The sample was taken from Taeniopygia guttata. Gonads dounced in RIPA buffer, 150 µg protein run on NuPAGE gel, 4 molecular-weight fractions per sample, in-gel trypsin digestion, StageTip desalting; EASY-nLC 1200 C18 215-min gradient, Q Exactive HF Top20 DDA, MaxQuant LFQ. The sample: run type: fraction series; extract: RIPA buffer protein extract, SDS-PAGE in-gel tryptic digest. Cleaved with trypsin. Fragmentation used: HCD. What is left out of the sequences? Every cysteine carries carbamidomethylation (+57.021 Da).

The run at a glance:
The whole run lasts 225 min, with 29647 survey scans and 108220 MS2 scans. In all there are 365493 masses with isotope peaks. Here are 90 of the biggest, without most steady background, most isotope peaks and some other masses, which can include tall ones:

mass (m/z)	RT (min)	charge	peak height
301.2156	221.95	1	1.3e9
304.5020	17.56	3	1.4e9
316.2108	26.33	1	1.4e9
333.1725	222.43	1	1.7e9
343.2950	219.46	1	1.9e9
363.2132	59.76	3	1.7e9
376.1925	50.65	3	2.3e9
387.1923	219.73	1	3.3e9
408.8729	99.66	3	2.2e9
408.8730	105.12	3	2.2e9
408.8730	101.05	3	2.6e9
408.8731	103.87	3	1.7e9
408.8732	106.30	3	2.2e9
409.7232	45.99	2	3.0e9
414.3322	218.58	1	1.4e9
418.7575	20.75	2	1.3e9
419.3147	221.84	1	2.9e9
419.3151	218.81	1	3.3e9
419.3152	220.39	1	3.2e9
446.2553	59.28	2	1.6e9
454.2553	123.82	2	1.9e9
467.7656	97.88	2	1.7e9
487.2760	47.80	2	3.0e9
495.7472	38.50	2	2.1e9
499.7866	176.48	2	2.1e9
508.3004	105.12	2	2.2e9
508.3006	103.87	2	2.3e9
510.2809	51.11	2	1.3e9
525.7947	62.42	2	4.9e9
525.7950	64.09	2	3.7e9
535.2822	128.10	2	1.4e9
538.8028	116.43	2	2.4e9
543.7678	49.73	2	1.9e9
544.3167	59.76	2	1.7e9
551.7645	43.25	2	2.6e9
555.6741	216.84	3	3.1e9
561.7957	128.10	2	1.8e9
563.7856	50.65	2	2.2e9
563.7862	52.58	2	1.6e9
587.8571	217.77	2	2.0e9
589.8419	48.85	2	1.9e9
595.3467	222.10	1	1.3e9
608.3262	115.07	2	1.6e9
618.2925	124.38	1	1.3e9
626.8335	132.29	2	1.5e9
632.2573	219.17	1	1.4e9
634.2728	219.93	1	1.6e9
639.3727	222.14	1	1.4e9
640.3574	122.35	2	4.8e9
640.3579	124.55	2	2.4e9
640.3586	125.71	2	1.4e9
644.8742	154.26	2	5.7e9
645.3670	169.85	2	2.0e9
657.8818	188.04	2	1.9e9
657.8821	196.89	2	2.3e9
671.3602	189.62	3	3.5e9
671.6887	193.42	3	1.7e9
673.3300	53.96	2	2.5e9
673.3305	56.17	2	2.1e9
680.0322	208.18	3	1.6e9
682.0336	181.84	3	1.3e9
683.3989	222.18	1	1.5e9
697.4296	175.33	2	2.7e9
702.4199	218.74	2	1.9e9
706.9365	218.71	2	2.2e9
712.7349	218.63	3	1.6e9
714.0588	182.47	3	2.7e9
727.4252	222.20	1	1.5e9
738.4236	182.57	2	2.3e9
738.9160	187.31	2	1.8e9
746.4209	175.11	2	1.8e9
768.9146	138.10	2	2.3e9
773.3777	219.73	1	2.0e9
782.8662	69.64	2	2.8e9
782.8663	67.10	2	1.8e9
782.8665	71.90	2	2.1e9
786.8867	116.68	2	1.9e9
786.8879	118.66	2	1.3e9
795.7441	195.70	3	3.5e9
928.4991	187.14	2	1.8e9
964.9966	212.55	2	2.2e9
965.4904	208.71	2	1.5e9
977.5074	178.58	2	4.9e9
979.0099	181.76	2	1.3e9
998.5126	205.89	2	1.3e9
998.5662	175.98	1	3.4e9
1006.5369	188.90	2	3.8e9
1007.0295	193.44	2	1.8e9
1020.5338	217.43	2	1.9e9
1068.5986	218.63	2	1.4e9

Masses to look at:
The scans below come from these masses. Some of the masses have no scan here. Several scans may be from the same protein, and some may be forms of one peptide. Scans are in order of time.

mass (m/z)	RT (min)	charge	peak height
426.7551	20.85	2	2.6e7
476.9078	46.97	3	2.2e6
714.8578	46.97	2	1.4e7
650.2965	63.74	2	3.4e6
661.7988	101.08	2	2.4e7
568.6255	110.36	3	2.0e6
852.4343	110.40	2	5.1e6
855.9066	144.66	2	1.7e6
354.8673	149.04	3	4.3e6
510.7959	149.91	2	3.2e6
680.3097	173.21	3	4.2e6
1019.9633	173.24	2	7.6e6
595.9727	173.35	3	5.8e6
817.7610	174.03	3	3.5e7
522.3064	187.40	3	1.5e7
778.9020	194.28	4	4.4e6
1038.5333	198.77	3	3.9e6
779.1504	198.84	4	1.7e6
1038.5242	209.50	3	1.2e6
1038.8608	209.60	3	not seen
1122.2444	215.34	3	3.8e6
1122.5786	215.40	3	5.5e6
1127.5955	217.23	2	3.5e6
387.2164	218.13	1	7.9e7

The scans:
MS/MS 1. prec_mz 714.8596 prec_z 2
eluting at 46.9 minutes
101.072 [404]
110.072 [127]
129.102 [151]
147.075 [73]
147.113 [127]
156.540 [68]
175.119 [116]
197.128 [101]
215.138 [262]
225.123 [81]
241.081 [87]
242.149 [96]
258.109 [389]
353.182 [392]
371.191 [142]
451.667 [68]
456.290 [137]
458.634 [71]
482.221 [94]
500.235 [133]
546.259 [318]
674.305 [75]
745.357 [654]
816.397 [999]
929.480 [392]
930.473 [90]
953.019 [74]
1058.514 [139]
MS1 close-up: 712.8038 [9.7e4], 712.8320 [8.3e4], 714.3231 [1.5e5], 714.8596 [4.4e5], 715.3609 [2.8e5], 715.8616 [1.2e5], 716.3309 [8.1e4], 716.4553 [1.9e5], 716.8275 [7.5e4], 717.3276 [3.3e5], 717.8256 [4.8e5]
Fragment annotation: y1 +R = 175.119, y5 = 546.259, y7 +AQ = 745.357, y8 +A = 816.397, y9 +I = 929.480, y10 +E = 1058.514, b3 +ELQ = 371.191, b4 +E = 500.235, b2-H2O = 225.123, b3-H2O = 353.182, b4-H2O = 482.221, a2 = 215.138, internal LQ = 242.149, internal QE = 258.109, Imm-Q = 101.072
Peptide: ELQEIAAQGANER
How sure: confident

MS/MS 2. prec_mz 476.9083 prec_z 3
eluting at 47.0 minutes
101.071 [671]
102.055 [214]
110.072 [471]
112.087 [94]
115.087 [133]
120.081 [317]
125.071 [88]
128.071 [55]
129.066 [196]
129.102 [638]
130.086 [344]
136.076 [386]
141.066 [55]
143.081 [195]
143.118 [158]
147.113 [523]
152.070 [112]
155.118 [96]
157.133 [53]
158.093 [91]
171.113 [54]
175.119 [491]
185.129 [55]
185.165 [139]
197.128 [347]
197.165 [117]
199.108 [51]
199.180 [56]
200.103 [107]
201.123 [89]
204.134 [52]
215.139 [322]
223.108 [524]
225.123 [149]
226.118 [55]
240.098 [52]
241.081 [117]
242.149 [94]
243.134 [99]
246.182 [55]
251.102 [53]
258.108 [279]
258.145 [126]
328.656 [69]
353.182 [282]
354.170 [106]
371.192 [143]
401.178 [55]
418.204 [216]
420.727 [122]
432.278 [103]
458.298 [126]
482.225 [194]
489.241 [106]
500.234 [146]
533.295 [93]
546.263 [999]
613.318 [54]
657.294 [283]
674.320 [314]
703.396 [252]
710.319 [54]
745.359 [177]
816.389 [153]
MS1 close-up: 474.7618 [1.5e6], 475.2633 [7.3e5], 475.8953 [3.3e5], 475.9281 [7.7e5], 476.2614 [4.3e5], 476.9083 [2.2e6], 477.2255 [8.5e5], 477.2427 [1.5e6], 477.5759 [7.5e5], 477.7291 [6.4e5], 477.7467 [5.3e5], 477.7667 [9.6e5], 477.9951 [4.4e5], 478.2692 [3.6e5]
Same neutral mass as scan 1, in a different charge state and at about the same time. Shared peaks include scan 1's b3, b4, y1, y5, y7 and y8.
Fragment annotation: y1 +R = 175.119, y3 +NE = 418.204, y4 +A = 489.241, y5 +G = 546.263, y6 +Q = 674.320, y7 +A = 745.359, y8 +A = 816.389, b2 +EL = 243.134, b3 +Q = 371.192, b4 +E = 500.234, b5 +I = 613.318, y1-NH3 = 158.093, y3-NH3 = 401.178, y6-NH3 = 657.294, y6-H2O++ = 328.656, b2-H2O = 225.123, b3-H2O = 353.182, b3-NH3 = 354.170, b4-H2O = 482.225, a1 = 102.055, a2 = 215.139, Imm-Q = 101.071, Imm-R-NH3 = 112.087
Peptide: ELQEIAAQGANER
How sure: confident

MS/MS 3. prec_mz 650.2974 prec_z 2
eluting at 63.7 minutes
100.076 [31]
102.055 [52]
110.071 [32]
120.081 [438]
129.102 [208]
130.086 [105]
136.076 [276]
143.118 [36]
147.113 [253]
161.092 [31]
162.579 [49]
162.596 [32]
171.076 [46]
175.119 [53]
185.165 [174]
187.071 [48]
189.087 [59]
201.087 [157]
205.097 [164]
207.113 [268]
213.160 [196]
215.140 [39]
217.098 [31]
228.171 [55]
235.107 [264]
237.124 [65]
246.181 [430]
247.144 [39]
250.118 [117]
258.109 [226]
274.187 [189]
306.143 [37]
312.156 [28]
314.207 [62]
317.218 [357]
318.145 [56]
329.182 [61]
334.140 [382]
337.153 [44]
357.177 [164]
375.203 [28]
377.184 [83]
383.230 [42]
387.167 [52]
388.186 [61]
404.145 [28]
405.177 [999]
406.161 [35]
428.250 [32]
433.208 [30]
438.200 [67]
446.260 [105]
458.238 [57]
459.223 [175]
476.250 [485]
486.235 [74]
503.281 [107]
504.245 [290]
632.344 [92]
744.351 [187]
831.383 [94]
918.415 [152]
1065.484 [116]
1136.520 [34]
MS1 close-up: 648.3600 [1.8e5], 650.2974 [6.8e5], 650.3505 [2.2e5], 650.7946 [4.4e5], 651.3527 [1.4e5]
Fragment annotation: y1 +R = 175.119, y2 +V = 274.187, y6 = 744.351, y7 +S = 831.383, y8 +S = 918.415, y9 +F = 1065.484, y10 +A = 1136.520, b2 +YA = 235.107, b2-H2O = 217.098, a2 = 207.113, internal AFS = 306.143, Imm-E = 102.055, Imm-F = 120.081, Imm-Y = 136.076
Peptide: YAFSSPEEDVR
How sure: confident

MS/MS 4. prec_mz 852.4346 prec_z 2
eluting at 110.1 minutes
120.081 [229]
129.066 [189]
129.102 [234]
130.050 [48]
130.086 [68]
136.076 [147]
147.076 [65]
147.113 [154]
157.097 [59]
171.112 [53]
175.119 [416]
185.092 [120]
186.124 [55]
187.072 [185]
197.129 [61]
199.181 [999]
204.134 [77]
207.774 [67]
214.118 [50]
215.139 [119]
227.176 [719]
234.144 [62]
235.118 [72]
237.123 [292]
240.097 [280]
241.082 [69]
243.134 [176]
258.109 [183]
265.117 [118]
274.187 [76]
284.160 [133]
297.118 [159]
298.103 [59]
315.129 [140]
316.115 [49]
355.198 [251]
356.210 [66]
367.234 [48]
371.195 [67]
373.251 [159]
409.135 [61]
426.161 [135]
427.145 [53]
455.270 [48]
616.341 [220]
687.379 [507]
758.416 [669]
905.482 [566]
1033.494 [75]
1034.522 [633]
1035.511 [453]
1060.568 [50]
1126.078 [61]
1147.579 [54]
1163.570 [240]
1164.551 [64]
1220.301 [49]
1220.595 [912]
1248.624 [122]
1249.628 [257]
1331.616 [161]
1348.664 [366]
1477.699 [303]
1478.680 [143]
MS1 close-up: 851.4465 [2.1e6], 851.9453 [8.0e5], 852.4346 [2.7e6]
Fragment annotation: y1 +R = 175.119, y2 +V = 274.187, y3 +V = 373.251, y5 +NE = 616.341, y6 +A = 687.379, y7 +A = 758.416, y8 +F = 905.482, y9 +E = 1034.522, y10 +E = 1163.570, y11 +G = 1220.595, y12 +Q = 1348.664, y13 +E = 1477.699, b2 +IL = 227.176, b12 = 1331.616, y7-NH3++ = 371.195, a2 = 199.181, internal GE = 187.072, internal LE-CO = 215.139, internal EQ-H2O = 240.097, internal LE = 243.134, internal EQ = 258.109, internal EQG-H2O = 297.118, internal GEE-H2O = 298.103, internal EQG = 315.129, internal GEE = 316.115, Imm-F = 120.081
Peptide: ILEQGEEFAANEVVR
How sure: confident

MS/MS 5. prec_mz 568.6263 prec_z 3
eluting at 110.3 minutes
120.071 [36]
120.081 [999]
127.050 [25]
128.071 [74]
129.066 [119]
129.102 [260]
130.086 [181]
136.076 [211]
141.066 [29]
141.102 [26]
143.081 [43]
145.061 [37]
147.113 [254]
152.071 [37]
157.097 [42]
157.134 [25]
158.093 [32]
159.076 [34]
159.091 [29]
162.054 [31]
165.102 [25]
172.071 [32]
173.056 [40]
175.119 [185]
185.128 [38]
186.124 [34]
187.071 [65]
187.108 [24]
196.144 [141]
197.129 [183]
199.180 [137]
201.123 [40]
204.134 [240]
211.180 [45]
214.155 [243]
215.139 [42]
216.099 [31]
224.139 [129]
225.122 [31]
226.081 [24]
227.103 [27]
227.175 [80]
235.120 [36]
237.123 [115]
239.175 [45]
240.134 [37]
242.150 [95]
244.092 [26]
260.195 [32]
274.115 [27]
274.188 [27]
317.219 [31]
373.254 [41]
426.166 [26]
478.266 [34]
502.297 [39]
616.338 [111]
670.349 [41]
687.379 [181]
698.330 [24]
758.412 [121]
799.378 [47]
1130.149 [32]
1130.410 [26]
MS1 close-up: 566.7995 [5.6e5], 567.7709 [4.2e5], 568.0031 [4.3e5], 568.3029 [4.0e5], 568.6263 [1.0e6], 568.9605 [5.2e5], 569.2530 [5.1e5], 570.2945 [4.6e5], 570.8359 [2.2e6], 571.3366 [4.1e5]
Same neutral mass as scan 4, in a different charge state and at about the same time. Shared peaks include that scan's b2, y1, y2, y3, y5, y6 and y7.
Fragment annotation: y1 +R = 175.119, y2 +V = 274.188, y3 +V = 373.254, y4 +E = 502.297, y5 +N = 616.338, y6 +A = 687.379, y7 +A = 758.412, b2 +IL = 227.175, b6 = 670.349, b7 +E = 799.378, y1-NH3 = 158.093, a2 = 199.180, Imm-F = 120.081
Peptide: ILEQGEEFAANEVVR
How sure: confident

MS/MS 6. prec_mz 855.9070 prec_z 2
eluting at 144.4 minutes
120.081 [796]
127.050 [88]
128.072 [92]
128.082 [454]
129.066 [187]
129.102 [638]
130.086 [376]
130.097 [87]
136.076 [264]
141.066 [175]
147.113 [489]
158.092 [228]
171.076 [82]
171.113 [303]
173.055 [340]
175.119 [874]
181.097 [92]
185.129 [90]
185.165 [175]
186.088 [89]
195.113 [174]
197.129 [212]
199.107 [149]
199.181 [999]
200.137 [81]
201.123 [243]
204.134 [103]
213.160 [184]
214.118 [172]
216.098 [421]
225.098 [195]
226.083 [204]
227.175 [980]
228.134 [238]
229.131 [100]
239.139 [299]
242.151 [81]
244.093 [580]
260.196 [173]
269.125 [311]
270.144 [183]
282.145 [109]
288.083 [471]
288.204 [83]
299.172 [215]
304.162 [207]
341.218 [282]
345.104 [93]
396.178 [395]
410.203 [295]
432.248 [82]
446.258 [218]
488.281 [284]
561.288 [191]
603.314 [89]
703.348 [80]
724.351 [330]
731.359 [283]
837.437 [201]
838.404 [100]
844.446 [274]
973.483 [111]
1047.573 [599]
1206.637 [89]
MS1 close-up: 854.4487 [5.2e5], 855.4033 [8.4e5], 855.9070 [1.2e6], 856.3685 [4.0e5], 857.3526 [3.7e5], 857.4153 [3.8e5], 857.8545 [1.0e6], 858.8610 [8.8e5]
Fragment annotation: y1 +K = 147.113, y2 +I = 260.196, y4 +GE = 446.258, y5 +D = 561.288, y6 +Y = 724.351, y7 +L = 837.437, y9 +PL = 1047.573, b2 +DG = 173.055, b3 +D = 288.083, y1-H2O = 129.102, y1-NH3 = 130.086, y12-NH3++ = 703.348, Imm-F = 120.081, Imm-Y = 136.076
Peptide: DGDFNNPLLYDGEIK selected as M+1
How sure: confident

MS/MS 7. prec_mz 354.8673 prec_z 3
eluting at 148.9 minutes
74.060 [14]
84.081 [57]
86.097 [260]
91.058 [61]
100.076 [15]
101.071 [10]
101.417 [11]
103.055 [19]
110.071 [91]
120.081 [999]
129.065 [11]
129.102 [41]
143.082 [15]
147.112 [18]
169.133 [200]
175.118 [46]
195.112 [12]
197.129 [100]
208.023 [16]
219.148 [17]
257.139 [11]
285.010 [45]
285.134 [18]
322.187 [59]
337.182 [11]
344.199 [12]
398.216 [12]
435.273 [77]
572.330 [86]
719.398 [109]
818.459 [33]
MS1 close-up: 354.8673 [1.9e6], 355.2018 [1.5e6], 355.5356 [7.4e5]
Fragment annotation: y1 +R = 175.118, y2 +F = 322.187, y3 +L = 435.273, y4 +H = 572.330, y5 +F = 719.398, y6 +V = 818.459, b3 +FPV = 344.199, internal PV-CO = 169.133, internal PV = 197.129, internal FH-CO = 257.139, internal FH = 285.134, internal FHL = 398.216, Imm-L/I = 86.097, Imm-H = 110.071, Imm-F = 120.081
Peptide: FPVFHLFR
How sure: confident

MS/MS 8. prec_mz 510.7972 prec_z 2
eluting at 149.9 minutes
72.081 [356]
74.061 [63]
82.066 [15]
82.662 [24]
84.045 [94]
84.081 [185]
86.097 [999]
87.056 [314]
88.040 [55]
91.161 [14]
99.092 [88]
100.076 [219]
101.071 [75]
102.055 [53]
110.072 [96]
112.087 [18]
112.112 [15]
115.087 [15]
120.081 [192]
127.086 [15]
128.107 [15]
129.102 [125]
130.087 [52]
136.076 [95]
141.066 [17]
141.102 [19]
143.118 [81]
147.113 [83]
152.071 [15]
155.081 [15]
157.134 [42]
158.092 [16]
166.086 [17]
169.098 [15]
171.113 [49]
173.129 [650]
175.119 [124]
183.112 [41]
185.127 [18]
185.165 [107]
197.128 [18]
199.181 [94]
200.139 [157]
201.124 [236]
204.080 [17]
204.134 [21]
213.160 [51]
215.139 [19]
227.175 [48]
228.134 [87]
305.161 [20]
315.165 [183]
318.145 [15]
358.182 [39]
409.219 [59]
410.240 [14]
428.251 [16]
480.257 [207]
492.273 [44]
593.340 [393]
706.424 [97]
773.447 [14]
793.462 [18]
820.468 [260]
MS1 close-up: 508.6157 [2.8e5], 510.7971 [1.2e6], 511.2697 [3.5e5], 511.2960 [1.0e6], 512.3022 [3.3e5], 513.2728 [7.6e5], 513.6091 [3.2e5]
Fragment annotation: y1 +R = 175.119, y3 +SF = 409.219, y4 +A = 480.257, y5 +L = 593.340, y6 +I = 706.424, y7 +N = 820.468, b2 +SL = 201.124, b3 +N = 315.165, b4 +I = 428.251, y1-NH3 = 158.092, y2-NH3 = 305.161, b2-H2O = 183.112, b4-H2O = 410.240, a2 = 173.129, internal LA-CO = 157.134, internal LA = 185.127, internal IL-CO = 199.181, internal LN-CO = 200.139, internal IL = 227.175, internal LN = 228.134, Imm-L/I = 86.097, Imm-N = 87.056, Imm-R-NH3 = 112.087, Imm-F = 120.081
Peptide: SLNILASFR
How sure: confident

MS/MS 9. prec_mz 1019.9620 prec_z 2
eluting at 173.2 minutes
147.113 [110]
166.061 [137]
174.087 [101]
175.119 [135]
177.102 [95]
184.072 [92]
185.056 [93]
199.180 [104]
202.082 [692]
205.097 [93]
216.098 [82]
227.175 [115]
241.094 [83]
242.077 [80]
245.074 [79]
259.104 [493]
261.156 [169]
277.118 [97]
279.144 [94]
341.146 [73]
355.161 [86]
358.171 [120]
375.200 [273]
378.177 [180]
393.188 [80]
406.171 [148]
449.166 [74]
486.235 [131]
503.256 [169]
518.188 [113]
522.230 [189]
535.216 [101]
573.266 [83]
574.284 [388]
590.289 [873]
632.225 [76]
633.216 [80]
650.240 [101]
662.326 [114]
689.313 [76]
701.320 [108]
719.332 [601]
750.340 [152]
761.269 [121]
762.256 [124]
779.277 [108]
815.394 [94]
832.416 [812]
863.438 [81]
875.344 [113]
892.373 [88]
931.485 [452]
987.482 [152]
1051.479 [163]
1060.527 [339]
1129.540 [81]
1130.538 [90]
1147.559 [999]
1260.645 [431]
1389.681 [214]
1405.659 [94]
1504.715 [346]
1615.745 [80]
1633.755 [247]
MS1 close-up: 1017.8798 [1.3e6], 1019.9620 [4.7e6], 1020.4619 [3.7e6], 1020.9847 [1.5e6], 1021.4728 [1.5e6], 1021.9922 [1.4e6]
Fragment annotation: y1 +K = 147.113, y2 +N = 261.156, y3 +N = 375.200, y4 +Q = 503.256, y5 +S = 590.289, y6 +E = 719.332, y7 +L = 832.416, y8 +V = 931.485, y9 +E = 1060.527, y10 +S = 1147.559, y10++ = 574.284, y11 +L = 1260.645, y12 +E = 1389.681, y13 +D = 1504.715, y14 +E = 1633.755, b2 +NS = 202.082, b3 +G = 259.104, b4 +F = 406.171, b5 +E = 535.216, b6 +D = 650.240, b7 +E = 779.277, b8 +L = 892.373, y3-NH3 = 358.171, y4-NH3 = 486.235, y5-NH3 = 573.266, y6-H2O = 701.320, y7-NH3 = 815.394, y10-H2O = 1129.540, y10-NH3 = 1130.538, y14-H2O = 1615.745, b2-H2O = 184.072, b2-NH3 = 185.056, b3-H2O = 241.094, b3-NH3 = 242.077, b5-NH3 = 518.188, b6-H2O = 632.225, b6-NH3 = 633.216, b7-H2O = 761.269, b7-NH3 = 762.256, b8-NH3 = 875.344, a2 = 174.087, a4 = 378.177, internal GF-CO = 177.102, internal GF = 205.097, internal SQ = 216.098, internal FE = 277.118, internal GFED = 449.166
Peptide: NSGFEDELSEVLESQNNK
How sure: confident

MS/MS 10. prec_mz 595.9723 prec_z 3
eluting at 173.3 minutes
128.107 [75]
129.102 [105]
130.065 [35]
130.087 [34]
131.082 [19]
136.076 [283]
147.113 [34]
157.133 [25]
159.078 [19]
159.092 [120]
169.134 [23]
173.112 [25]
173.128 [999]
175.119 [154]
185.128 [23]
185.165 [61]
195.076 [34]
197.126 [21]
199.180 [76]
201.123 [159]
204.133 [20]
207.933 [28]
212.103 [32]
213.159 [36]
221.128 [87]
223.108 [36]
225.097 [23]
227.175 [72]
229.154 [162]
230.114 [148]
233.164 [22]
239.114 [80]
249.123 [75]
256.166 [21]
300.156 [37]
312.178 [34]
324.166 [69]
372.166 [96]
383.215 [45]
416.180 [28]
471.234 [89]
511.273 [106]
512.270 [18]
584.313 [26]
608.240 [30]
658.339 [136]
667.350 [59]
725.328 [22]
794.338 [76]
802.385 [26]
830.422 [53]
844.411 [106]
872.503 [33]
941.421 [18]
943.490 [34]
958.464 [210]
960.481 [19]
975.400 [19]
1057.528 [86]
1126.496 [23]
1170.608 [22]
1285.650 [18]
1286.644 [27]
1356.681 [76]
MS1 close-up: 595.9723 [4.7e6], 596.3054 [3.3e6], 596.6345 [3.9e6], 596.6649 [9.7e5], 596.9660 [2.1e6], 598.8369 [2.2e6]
Fragment annotation: y1 +R = 175.119, y2 +H = 312.178, y3 +A = 383.215, y4 +Q = 511.273, y5 +F = 658.339, y7 +NW = 958.464, y8 +V = 1057.528, y9 +L = 1170.608, y10 +D = 1285.650, y11 +A = 1356.681, b2 +SI = 201.123, a2 = 173.128, internal LV-CO = 185.165, internal TQ-H2O = 212.103, internal LV = 213.159, internal TQ = 230.114, internal ADL = 300.156, internal TQAD = 416.180, Imm-W = 159.092, y10 13C = 1286.644
Peptide: SITQADLVNWFQAHR
How sure: confident

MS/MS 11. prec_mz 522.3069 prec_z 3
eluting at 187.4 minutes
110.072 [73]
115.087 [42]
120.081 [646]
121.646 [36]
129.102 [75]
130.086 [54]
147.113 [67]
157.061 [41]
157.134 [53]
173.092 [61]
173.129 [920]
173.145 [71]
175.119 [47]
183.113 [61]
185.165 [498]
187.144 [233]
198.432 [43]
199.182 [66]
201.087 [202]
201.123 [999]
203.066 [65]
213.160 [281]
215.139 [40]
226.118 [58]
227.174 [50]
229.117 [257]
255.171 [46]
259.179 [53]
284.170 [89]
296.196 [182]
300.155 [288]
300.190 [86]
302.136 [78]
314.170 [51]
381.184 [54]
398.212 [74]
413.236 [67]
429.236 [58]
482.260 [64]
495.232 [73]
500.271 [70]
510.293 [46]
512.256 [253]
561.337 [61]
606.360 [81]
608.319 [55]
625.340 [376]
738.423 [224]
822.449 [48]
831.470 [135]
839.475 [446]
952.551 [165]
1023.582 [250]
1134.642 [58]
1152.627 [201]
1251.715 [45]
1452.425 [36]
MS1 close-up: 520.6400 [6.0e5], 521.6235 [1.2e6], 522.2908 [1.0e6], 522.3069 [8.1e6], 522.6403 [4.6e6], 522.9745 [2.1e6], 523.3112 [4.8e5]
Fragment annotation: y1 +K = 147.113, y2 +H = 284.170, y3 +N = 398.212, y4 +N = 512.256, y5 +L = 625.340, y6 +L = 738.423, y7 +T = 839.475, y8 +L = 952.551, y9 +A = 1023.582, y10 +E = 1152.627, y11 +V = 1251.715, b2 +IS = 201.123, y1-H2O = 129.102, y1-NH3 = 130.086, y3-NH3 = 381.184, y4-NH3 = 495.232, y5-NH3 = 608.319, y7-NH3 = 822.449, y10-H2O = 1134.642, b2-H2O = 183.113, b3-H2O = 296.196, a2 = 173.129, internal EA-CO = 173.092, internal LV-CO = 185.165, internal LT-CO = 187.144, internal LL-CO = 199.182, internal EA = 201.087, internal LV = 213.160, internal LT = 215.139, internal LL = 227.174, internal VE = 229.117, internal VEA = 300.155, internal SLV = 300.190, internal EAL = 314.170, internal LVEA = 413.236, internal SLVE = 429.236, Imm-H = 110.072
Peptide: ISLVEALTLLNNHK
How sure: confident

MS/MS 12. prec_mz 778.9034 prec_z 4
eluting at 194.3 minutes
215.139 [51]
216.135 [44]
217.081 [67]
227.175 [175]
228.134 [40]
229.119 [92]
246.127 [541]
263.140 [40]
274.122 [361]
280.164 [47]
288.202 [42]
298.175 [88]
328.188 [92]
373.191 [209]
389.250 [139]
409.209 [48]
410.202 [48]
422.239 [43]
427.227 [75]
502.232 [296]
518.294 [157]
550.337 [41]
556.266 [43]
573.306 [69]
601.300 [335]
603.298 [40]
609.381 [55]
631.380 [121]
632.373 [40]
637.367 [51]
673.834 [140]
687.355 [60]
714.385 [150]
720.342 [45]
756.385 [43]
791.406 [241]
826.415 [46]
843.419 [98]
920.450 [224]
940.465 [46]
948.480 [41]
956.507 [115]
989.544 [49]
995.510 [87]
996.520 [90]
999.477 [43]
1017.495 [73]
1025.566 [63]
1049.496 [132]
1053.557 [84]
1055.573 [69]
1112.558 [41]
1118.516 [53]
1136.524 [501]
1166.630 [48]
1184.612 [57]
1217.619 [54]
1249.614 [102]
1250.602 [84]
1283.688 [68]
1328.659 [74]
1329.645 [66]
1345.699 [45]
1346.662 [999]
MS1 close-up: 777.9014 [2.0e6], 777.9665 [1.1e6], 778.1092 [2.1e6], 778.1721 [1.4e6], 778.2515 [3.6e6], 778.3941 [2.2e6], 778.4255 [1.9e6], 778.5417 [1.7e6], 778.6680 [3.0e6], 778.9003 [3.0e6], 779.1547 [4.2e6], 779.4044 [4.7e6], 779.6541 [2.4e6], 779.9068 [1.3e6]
Fragment annotation: y2 +LR = 288.202, y3 +T = 389.250, y4 +E = 518.294, y5 +L = 631.380, y6 +C = 791.406, y7 +E = 920.450, y8 +E = 1049.496, y9 +S = 1136.524, y10 +I = 1249.614, y11 +P = 1346.662, y11++ = 673.834, b2 +CI = 274.122, b3 +V = 373.191, b4 +E = 502.232, b5 +V = 601.300, b6 +I = 714.385, b9 +SDT = 1017.495, b11 +LS = 1217.619, b12 +K = 1345.699, y9-H2O = 1118.516, y11-NH3 = 1329.645, b9-H2O = 999.477, b10-H2O = 1112.558, a2 = 246.127, a5 = 573.306, internal TL = 215.139, internal SK = 216.135, internal DT = 217.081, internal VE = 229.119, internal PIS-H2O = 280.164, internal PIS = 298.175, internal VEV = 328.188, internal PNPL = 422.239, internal SKPN = 427.227, internal PNPLPI = 632.373
Peptide: CIVEVISDTLSKPNPLPISEECLETLR
How sure: confident

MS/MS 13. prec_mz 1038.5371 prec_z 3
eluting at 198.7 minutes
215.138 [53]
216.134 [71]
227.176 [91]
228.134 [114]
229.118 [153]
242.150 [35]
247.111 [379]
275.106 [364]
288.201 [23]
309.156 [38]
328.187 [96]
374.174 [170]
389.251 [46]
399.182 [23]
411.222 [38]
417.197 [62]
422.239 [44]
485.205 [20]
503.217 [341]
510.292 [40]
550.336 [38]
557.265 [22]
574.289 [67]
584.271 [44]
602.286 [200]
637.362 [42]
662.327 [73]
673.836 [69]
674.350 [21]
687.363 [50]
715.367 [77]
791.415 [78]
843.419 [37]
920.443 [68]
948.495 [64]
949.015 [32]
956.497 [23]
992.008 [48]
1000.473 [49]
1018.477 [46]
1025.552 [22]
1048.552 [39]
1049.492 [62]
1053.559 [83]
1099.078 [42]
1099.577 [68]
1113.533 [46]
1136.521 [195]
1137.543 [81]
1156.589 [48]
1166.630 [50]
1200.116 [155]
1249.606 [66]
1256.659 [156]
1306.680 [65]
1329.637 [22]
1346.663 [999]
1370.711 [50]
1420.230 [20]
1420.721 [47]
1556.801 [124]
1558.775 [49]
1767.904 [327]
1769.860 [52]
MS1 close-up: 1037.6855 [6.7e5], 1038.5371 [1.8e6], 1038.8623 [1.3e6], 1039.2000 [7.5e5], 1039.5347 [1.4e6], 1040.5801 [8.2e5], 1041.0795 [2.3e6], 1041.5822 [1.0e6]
Fragment annotation: y2 +LR = 288.201, y3 +T = 389.251, y6 +CLE = 791.415, y7 +E = 920.443, y8 +E = 1049.492, y9 +S = 1136.521, y10 +I = 1249.606, y11 +P = 1346.663, y11++ = 673.836, y15 = 1767.904, y16++ +K = 948.495, y17++ +S = 992.008, y18++ +L = 1048.552, y19++ +T = 1099.078, y20++ +D = 1156.589, y21++ +S = 1200.116, y22++ +I = 1256.659, y24++ +EV = 1370.711, y25++ +V = 1420.230, b14 = 1556.801, y11-NH3 = 1329.637, internal TL = 215.138, internal SK = 216.134, internal VE = 229.118, internal PNP = 309.156, internal VEV = 328.187, internal ISDT = 417.197, internal PNPL = 422.239, y19++ 13C = 1099.577, y25++ 13C = 1420.721
Peptide: CIVEVISDTLSKPNPLPISEECLETLR selected as M+1
How sure: confident

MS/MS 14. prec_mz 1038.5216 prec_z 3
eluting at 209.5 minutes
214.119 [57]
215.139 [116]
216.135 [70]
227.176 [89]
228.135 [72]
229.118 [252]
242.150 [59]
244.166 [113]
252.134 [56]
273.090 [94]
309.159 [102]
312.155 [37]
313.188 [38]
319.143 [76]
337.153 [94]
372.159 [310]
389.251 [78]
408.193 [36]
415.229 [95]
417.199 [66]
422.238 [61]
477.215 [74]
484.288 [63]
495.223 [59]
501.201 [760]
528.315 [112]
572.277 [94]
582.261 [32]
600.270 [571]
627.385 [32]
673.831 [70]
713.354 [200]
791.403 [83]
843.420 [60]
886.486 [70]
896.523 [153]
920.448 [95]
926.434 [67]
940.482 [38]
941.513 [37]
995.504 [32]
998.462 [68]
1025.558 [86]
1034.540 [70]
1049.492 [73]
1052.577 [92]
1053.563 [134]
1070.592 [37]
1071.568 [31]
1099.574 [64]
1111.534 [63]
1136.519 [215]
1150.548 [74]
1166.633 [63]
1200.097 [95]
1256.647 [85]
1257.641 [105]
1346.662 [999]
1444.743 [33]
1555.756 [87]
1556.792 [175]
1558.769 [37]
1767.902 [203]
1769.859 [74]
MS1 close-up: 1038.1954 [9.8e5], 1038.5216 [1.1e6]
Fragment annotation: y3 +TLR = 389.251, y6 +CLE = 791.403, y7 +E = 920.448, y8 +E = 1049.492, y9 +S = 1136.519, y11 +PI = 1346.662, y11++ = 673.831, y15 = 1767.902, y21++ = 1200.097, y22++ +I = 1256.647, b14 = 1556.792, internal SKP = 313.188, internal ISDT = 417.199, internal PNPL = 422.238
Peptide: CIVEVISDTLSKPNPLPISEECLETLR selected as M+1
How sure: leaning

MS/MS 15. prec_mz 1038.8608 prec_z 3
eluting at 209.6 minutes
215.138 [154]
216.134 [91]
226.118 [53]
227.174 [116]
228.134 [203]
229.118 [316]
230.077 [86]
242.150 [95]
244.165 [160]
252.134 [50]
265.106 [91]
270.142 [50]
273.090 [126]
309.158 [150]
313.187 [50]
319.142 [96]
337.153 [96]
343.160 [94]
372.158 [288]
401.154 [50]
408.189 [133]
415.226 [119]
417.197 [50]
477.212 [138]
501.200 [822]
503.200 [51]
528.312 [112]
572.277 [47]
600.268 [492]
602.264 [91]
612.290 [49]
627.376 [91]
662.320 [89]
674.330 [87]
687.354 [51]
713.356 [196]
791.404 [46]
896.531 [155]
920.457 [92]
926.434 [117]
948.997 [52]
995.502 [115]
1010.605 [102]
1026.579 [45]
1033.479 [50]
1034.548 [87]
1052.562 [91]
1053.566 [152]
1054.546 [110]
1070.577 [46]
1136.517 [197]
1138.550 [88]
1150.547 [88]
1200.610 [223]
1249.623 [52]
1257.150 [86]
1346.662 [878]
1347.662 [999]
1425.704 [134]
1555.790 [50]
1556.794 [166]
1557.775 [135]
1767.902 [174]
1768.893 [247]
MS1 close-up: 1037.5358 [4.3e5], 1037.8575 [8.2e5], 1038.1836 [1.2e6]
Fragment annotation: y6 = 791.404, y7 +E = 920.457, y9 +SE = 1136.517, y10 +I = 1249.623, y11 +P = 1346.662, y13 +PL = 1556.794, y15 +PN[Deamidated] = 1768.893, y16++ +K = 948.997, y21++ = 1200.610, y22++ +I = 1257.150, b14 = 1557.775, b16 +PL = 1767.902, b13-NH3 = 1425.704, b13-NH3++ = 713.356, internal SKP = 313.187, internal ISDT = 417.197, y11 13C = 1347.662
Peptide: CIVEVISDTLSKPN[Deamidated]PLPISEECLETLR selected as M+1
How sure: fairly confident

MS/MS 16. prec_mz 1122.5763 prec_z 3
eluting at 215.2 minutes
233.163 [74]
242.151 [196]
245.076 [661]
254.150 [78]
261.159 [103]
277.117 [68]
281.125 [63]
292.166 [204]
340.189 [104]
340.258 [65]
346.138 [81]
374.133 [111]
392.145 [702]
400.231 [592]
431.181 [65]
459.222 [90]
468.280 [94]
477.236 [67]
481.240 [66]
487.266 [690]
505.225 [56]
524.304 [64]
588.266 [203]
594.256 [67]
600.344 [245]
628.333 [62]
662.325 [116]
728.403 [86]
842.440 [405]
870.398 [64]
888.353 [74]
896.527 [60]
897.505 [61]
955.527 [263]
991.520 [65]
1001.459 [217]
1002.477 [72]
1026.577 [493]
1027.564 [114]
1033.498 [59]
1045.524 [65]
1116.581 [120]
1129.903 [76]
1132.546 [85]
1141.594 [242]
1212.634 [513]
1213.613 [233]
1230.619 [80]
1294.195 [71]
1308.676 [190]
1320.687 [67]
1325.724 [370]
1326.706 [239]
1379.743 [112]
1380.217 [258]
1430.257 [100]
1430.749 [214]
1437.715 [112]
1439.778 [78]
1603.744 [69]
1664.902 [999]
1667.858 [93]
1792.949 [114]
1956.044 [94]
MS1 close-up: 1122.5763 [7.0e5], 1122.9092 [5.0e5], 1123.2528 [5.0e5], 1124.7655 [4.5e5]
Fragment annotation: y3 +PQR = 400.231, y4 +S = 487.266, y5 +L = 600.344, y6 +Q = 728.403, y7 +N = 842.440, y8 +L = 955.527, y9 +A = 1026.577, y10 +D = 1141.594, y11 +A = 1212.634, y12 +I = 1325.724, y15 +PEI = 1664.902, y17 +YK = 1956.044, y19++ +FE = 1116.581, y24++ = 1379.743, y25++ +T = 1430.257, b2 +ED = 245.076, b3 +F = 392.145, b4 +L = 505.225, b10 = 1132.546, y5-NH3++ = 292.166, y12-NH3 = 1308.676, b3-H2O = 374.133, b5-H2O = 588.266, b9-H2O = 1001.459, a4 = 477.236, internal FL-CO = 233.163, internal QL = 242.151, internal FL = 261.159, internal FE = 277.117, internal PEI = 340.189, internal KPEI = 468.280, internal PEIIA = 524.304, y25++ 13C = 1430.749
Peptide: EDFLTGDQLLFEYKPEIIADALNQLSPQR selected as M+2
How sure: fairly confident

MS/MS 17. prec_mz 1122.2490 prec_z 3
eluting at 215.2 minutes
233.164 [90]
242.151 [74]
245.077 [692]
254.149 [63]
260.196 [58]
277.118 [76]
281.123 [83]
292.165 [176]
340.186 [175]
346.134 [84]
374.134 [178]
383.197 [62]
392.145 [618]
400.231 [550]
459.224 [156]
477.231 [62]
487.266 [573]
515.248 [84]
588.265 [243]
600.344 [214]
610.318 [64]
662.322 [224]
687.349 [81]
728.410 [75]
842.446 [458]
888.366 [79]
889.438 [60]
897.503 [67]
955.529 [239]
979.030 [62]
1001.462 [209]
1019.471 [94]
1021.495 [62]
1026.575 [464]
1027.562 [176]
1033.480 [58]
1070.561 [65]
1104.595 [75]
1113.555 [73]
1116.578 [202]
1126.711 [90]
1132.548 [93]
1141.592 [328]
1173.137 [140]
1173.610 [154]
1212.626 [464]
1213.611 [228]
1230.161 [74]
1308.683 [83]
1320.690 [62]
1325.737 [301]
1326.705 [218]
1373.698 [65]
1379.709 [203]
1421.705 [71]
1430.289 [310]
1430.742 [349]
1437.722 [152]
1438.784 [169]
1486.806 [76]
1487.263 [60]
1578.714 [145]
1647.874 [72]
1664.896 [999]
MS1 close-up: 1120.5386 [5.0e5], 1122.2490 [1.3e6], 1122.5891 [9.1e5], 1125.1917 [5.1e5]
Fragment annotation: y3 +PQR = 400.231, y4 +S = 487.266, y5 +L = 600.344, y6 +Q = 728.410, y7 +N = 842.446, y8 +L = 955.529, y9 +A = 1026.575, y10 +D = 1141.592, y11 +A = 1212.626, y12 +I = 1325.737, y13 +I = 1438.784, y15 +PE = 1664.896, y19++ = 1116.578, y20++ +L = 1173.137, y24++ = 1379.709, y26++ +LT = 1486.806, b2 +ED = 245.077, b3 +F = 392.145, b9 = 1019.471, b10 +L = 1132.548, y3-NH3 = 383.197, y5-NH3++ = 292.165, y12-NH3 = 1308.683, y15-NH3 = 1647.874, b3-H2O = 374.134, b5-H2O = 588.265, b8-H2O = 888.366, b9-H2O = 1001.462, b24-H2O++ = 1373.698, b25-NH3++ = 1430.742, internal QL = 242.151, internal FE = 277.118, internal PEI = 340.186, internal DFLT = 477.231
Peptide: EDFLTGDQLLFEYKPEIIADALNQLSPQR selected as M+1
How sure: confident

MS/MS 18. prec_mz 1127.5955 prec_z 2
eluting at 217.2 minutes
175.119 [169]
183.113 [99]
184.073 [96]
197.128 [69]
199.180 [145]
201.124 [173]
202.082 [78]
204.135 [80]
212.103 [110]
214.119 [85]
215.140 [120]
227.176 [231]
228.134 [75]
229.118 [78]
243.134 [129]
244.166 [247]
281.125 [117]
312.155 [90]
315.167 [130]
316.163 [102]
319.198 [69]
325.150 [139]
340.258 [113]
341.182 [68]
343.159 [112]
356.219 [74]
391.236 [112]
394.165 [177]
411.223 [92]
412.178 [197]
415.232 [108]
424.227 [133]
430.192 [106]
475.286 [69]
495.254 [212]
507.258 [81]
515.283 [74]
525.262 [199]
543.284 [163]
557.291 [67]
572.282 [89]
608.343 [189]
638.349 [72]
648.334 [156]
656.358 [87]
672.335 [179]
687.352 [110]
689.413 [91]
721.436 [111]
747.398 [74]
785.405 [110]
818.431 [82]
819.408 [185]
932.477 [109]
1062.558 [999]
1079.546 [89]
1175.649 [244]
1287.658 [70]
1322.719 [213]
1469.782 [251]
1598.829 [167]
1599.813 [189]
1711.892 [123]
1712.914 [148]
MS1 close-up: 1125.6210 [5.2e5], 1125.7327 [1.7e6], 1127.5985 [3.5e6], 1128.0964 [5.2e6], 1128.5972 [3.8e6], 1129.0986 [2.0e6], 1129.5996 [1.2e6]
Fragment annotation: y2 +PK = 244.166, y3 +F = 391.236, y5 +QE = 648.334, y6 +V = 747.398, y7 +A = 818.431, y9 +PF = 1062.558, y10 +I = 1175.649, y11 +F = 1322.719, y12 +F = 1469.782, y13 +E = 1598.829, y14 +L = 1711.892, b2 +EV = 229.118, b3 +N = 343.159, b4 +S = 430.192, b5 +L = 543.284, b6 +L = 656.358, b7 +E = 785.405, b8 +F = 932.477, b9 +F = 1079.546, b3-H2O = 325.150, b4-H2O = 412.178, b5-H2O = 525.262, b6-H2O = 638.349, a2 = 201.124, a3 = 315.167, a5 = 515.283, internal NS-H2O = 184.073, internal LL-CO = 199.180, internal NS = 202.082, internal VN = 214.119, internal LE-CO = 215.140, internal LL = 227.176, internal VQ = 228.134, internal LE = 243.134, internal PFA = 316.163, internal LLE = 356.219, internal PFAV = 415.232, internal PFAVQE = 672.335
Peptide: EVNSLLEFFIPFAVQEFPK
How sure: confident

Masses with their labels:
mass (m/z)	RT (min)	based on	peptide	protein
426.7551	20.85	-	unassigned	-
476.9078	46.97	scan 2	ELQEIAAQGANER	CHGA
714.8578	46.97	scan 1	ELQEIAAQGANER	CHGA
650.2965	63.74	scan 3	YAFSSPEEDVR	CHGA
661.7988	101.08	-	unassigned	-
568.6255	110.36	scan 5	ILEQGEEFAANEVVR	ERP29
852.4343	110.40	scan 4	ILEQGEEFAANEVVR	ERP29
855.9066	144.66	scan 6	DGDFNNPLLYDGEIK selected as M+1	ERP29
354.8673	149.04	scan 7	FPVFHLFR	ERP29
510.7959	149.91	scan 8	SLNILASFR	ERP29
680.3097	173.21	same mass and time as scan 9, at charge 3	NSGFEDELSEVLESQNNK	CHGA
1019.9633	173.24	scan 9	NSGFEDELSEVLESQNNK	CHGA
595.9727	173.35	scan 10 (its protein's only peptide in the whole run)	SITQADLVNWFQAHR	NRDC (rests on one peptide)
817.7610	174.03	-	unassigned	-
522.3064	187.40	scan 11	ISLVEALTLLNNHK	NDUFAF4
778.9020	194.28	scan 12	CIVEVISDTLSKPNPLPISEECLETLR	CHGA
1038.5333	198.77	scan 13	CIVEVISDTLSKPNPLPISEECLETLR selected as M+1	CHGA
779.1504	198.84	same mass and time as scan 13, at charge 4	CIVEVISDTLSKPNPLPISEECLETLR selected as M+1	CHGA
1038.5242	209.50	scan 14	CIVEVISDTLSKPNPLPISEECLETLR selected as M+1 (uncertain)	CHGA, if the peptide is right
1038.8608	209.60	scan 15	CIVEVISDTLSKPN[Deamidated]PLPISEECLETLR selected as M+1	CHGA
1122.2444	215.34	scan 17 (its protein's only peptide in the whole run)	EDFLTGDQLLFEYKPEIIADALNQLSPQR selected as M+1	NRDC (rests on one peptide)
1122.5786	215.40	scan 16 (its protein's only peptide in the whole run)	EDFLTGDQLLFEYKPEIIADALNQLSPQR selected as M+2	NRDC (rests on one peptide)
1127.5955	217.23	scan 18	EVNSLLEFFIPFAVQEFPK	NDUFAF4
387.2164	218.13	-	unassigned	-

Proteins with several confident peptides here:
- Scans 1, 2, 3, 9, 12, 13 and 15: 4 peptides of Chromogranin-A (CHGA, H0ZQT5). These scans cover residues 35-61, 78-90, 97-114 and 396-406 of its 470 residues. Scan 14 may belong here too.
- Scans 4, 5, 6, 7 and 8: 4 peptides of Endoplasmic reticulum resident protein 29 (ERP29, A0A674GHL9). These scans cover residues 107-129, 201-215 and 236-244 of its 253 residues.
- Scans 10, 16 and 17: 2 peptides of Nardilysin convertase (NRDC, H0ZEY8). These scans cover residues 585-613 and 1069-1083 of its 1155 residues.
- Scans 11 and 18: 2 peptides of NADH dehydrogenase [ubiquinone] 1 alpha subcomplex assembly factor 4 (NDUFAF4, A0A674G8K5). These scans cover residues 117-130 and 151-169 of its 184 residues.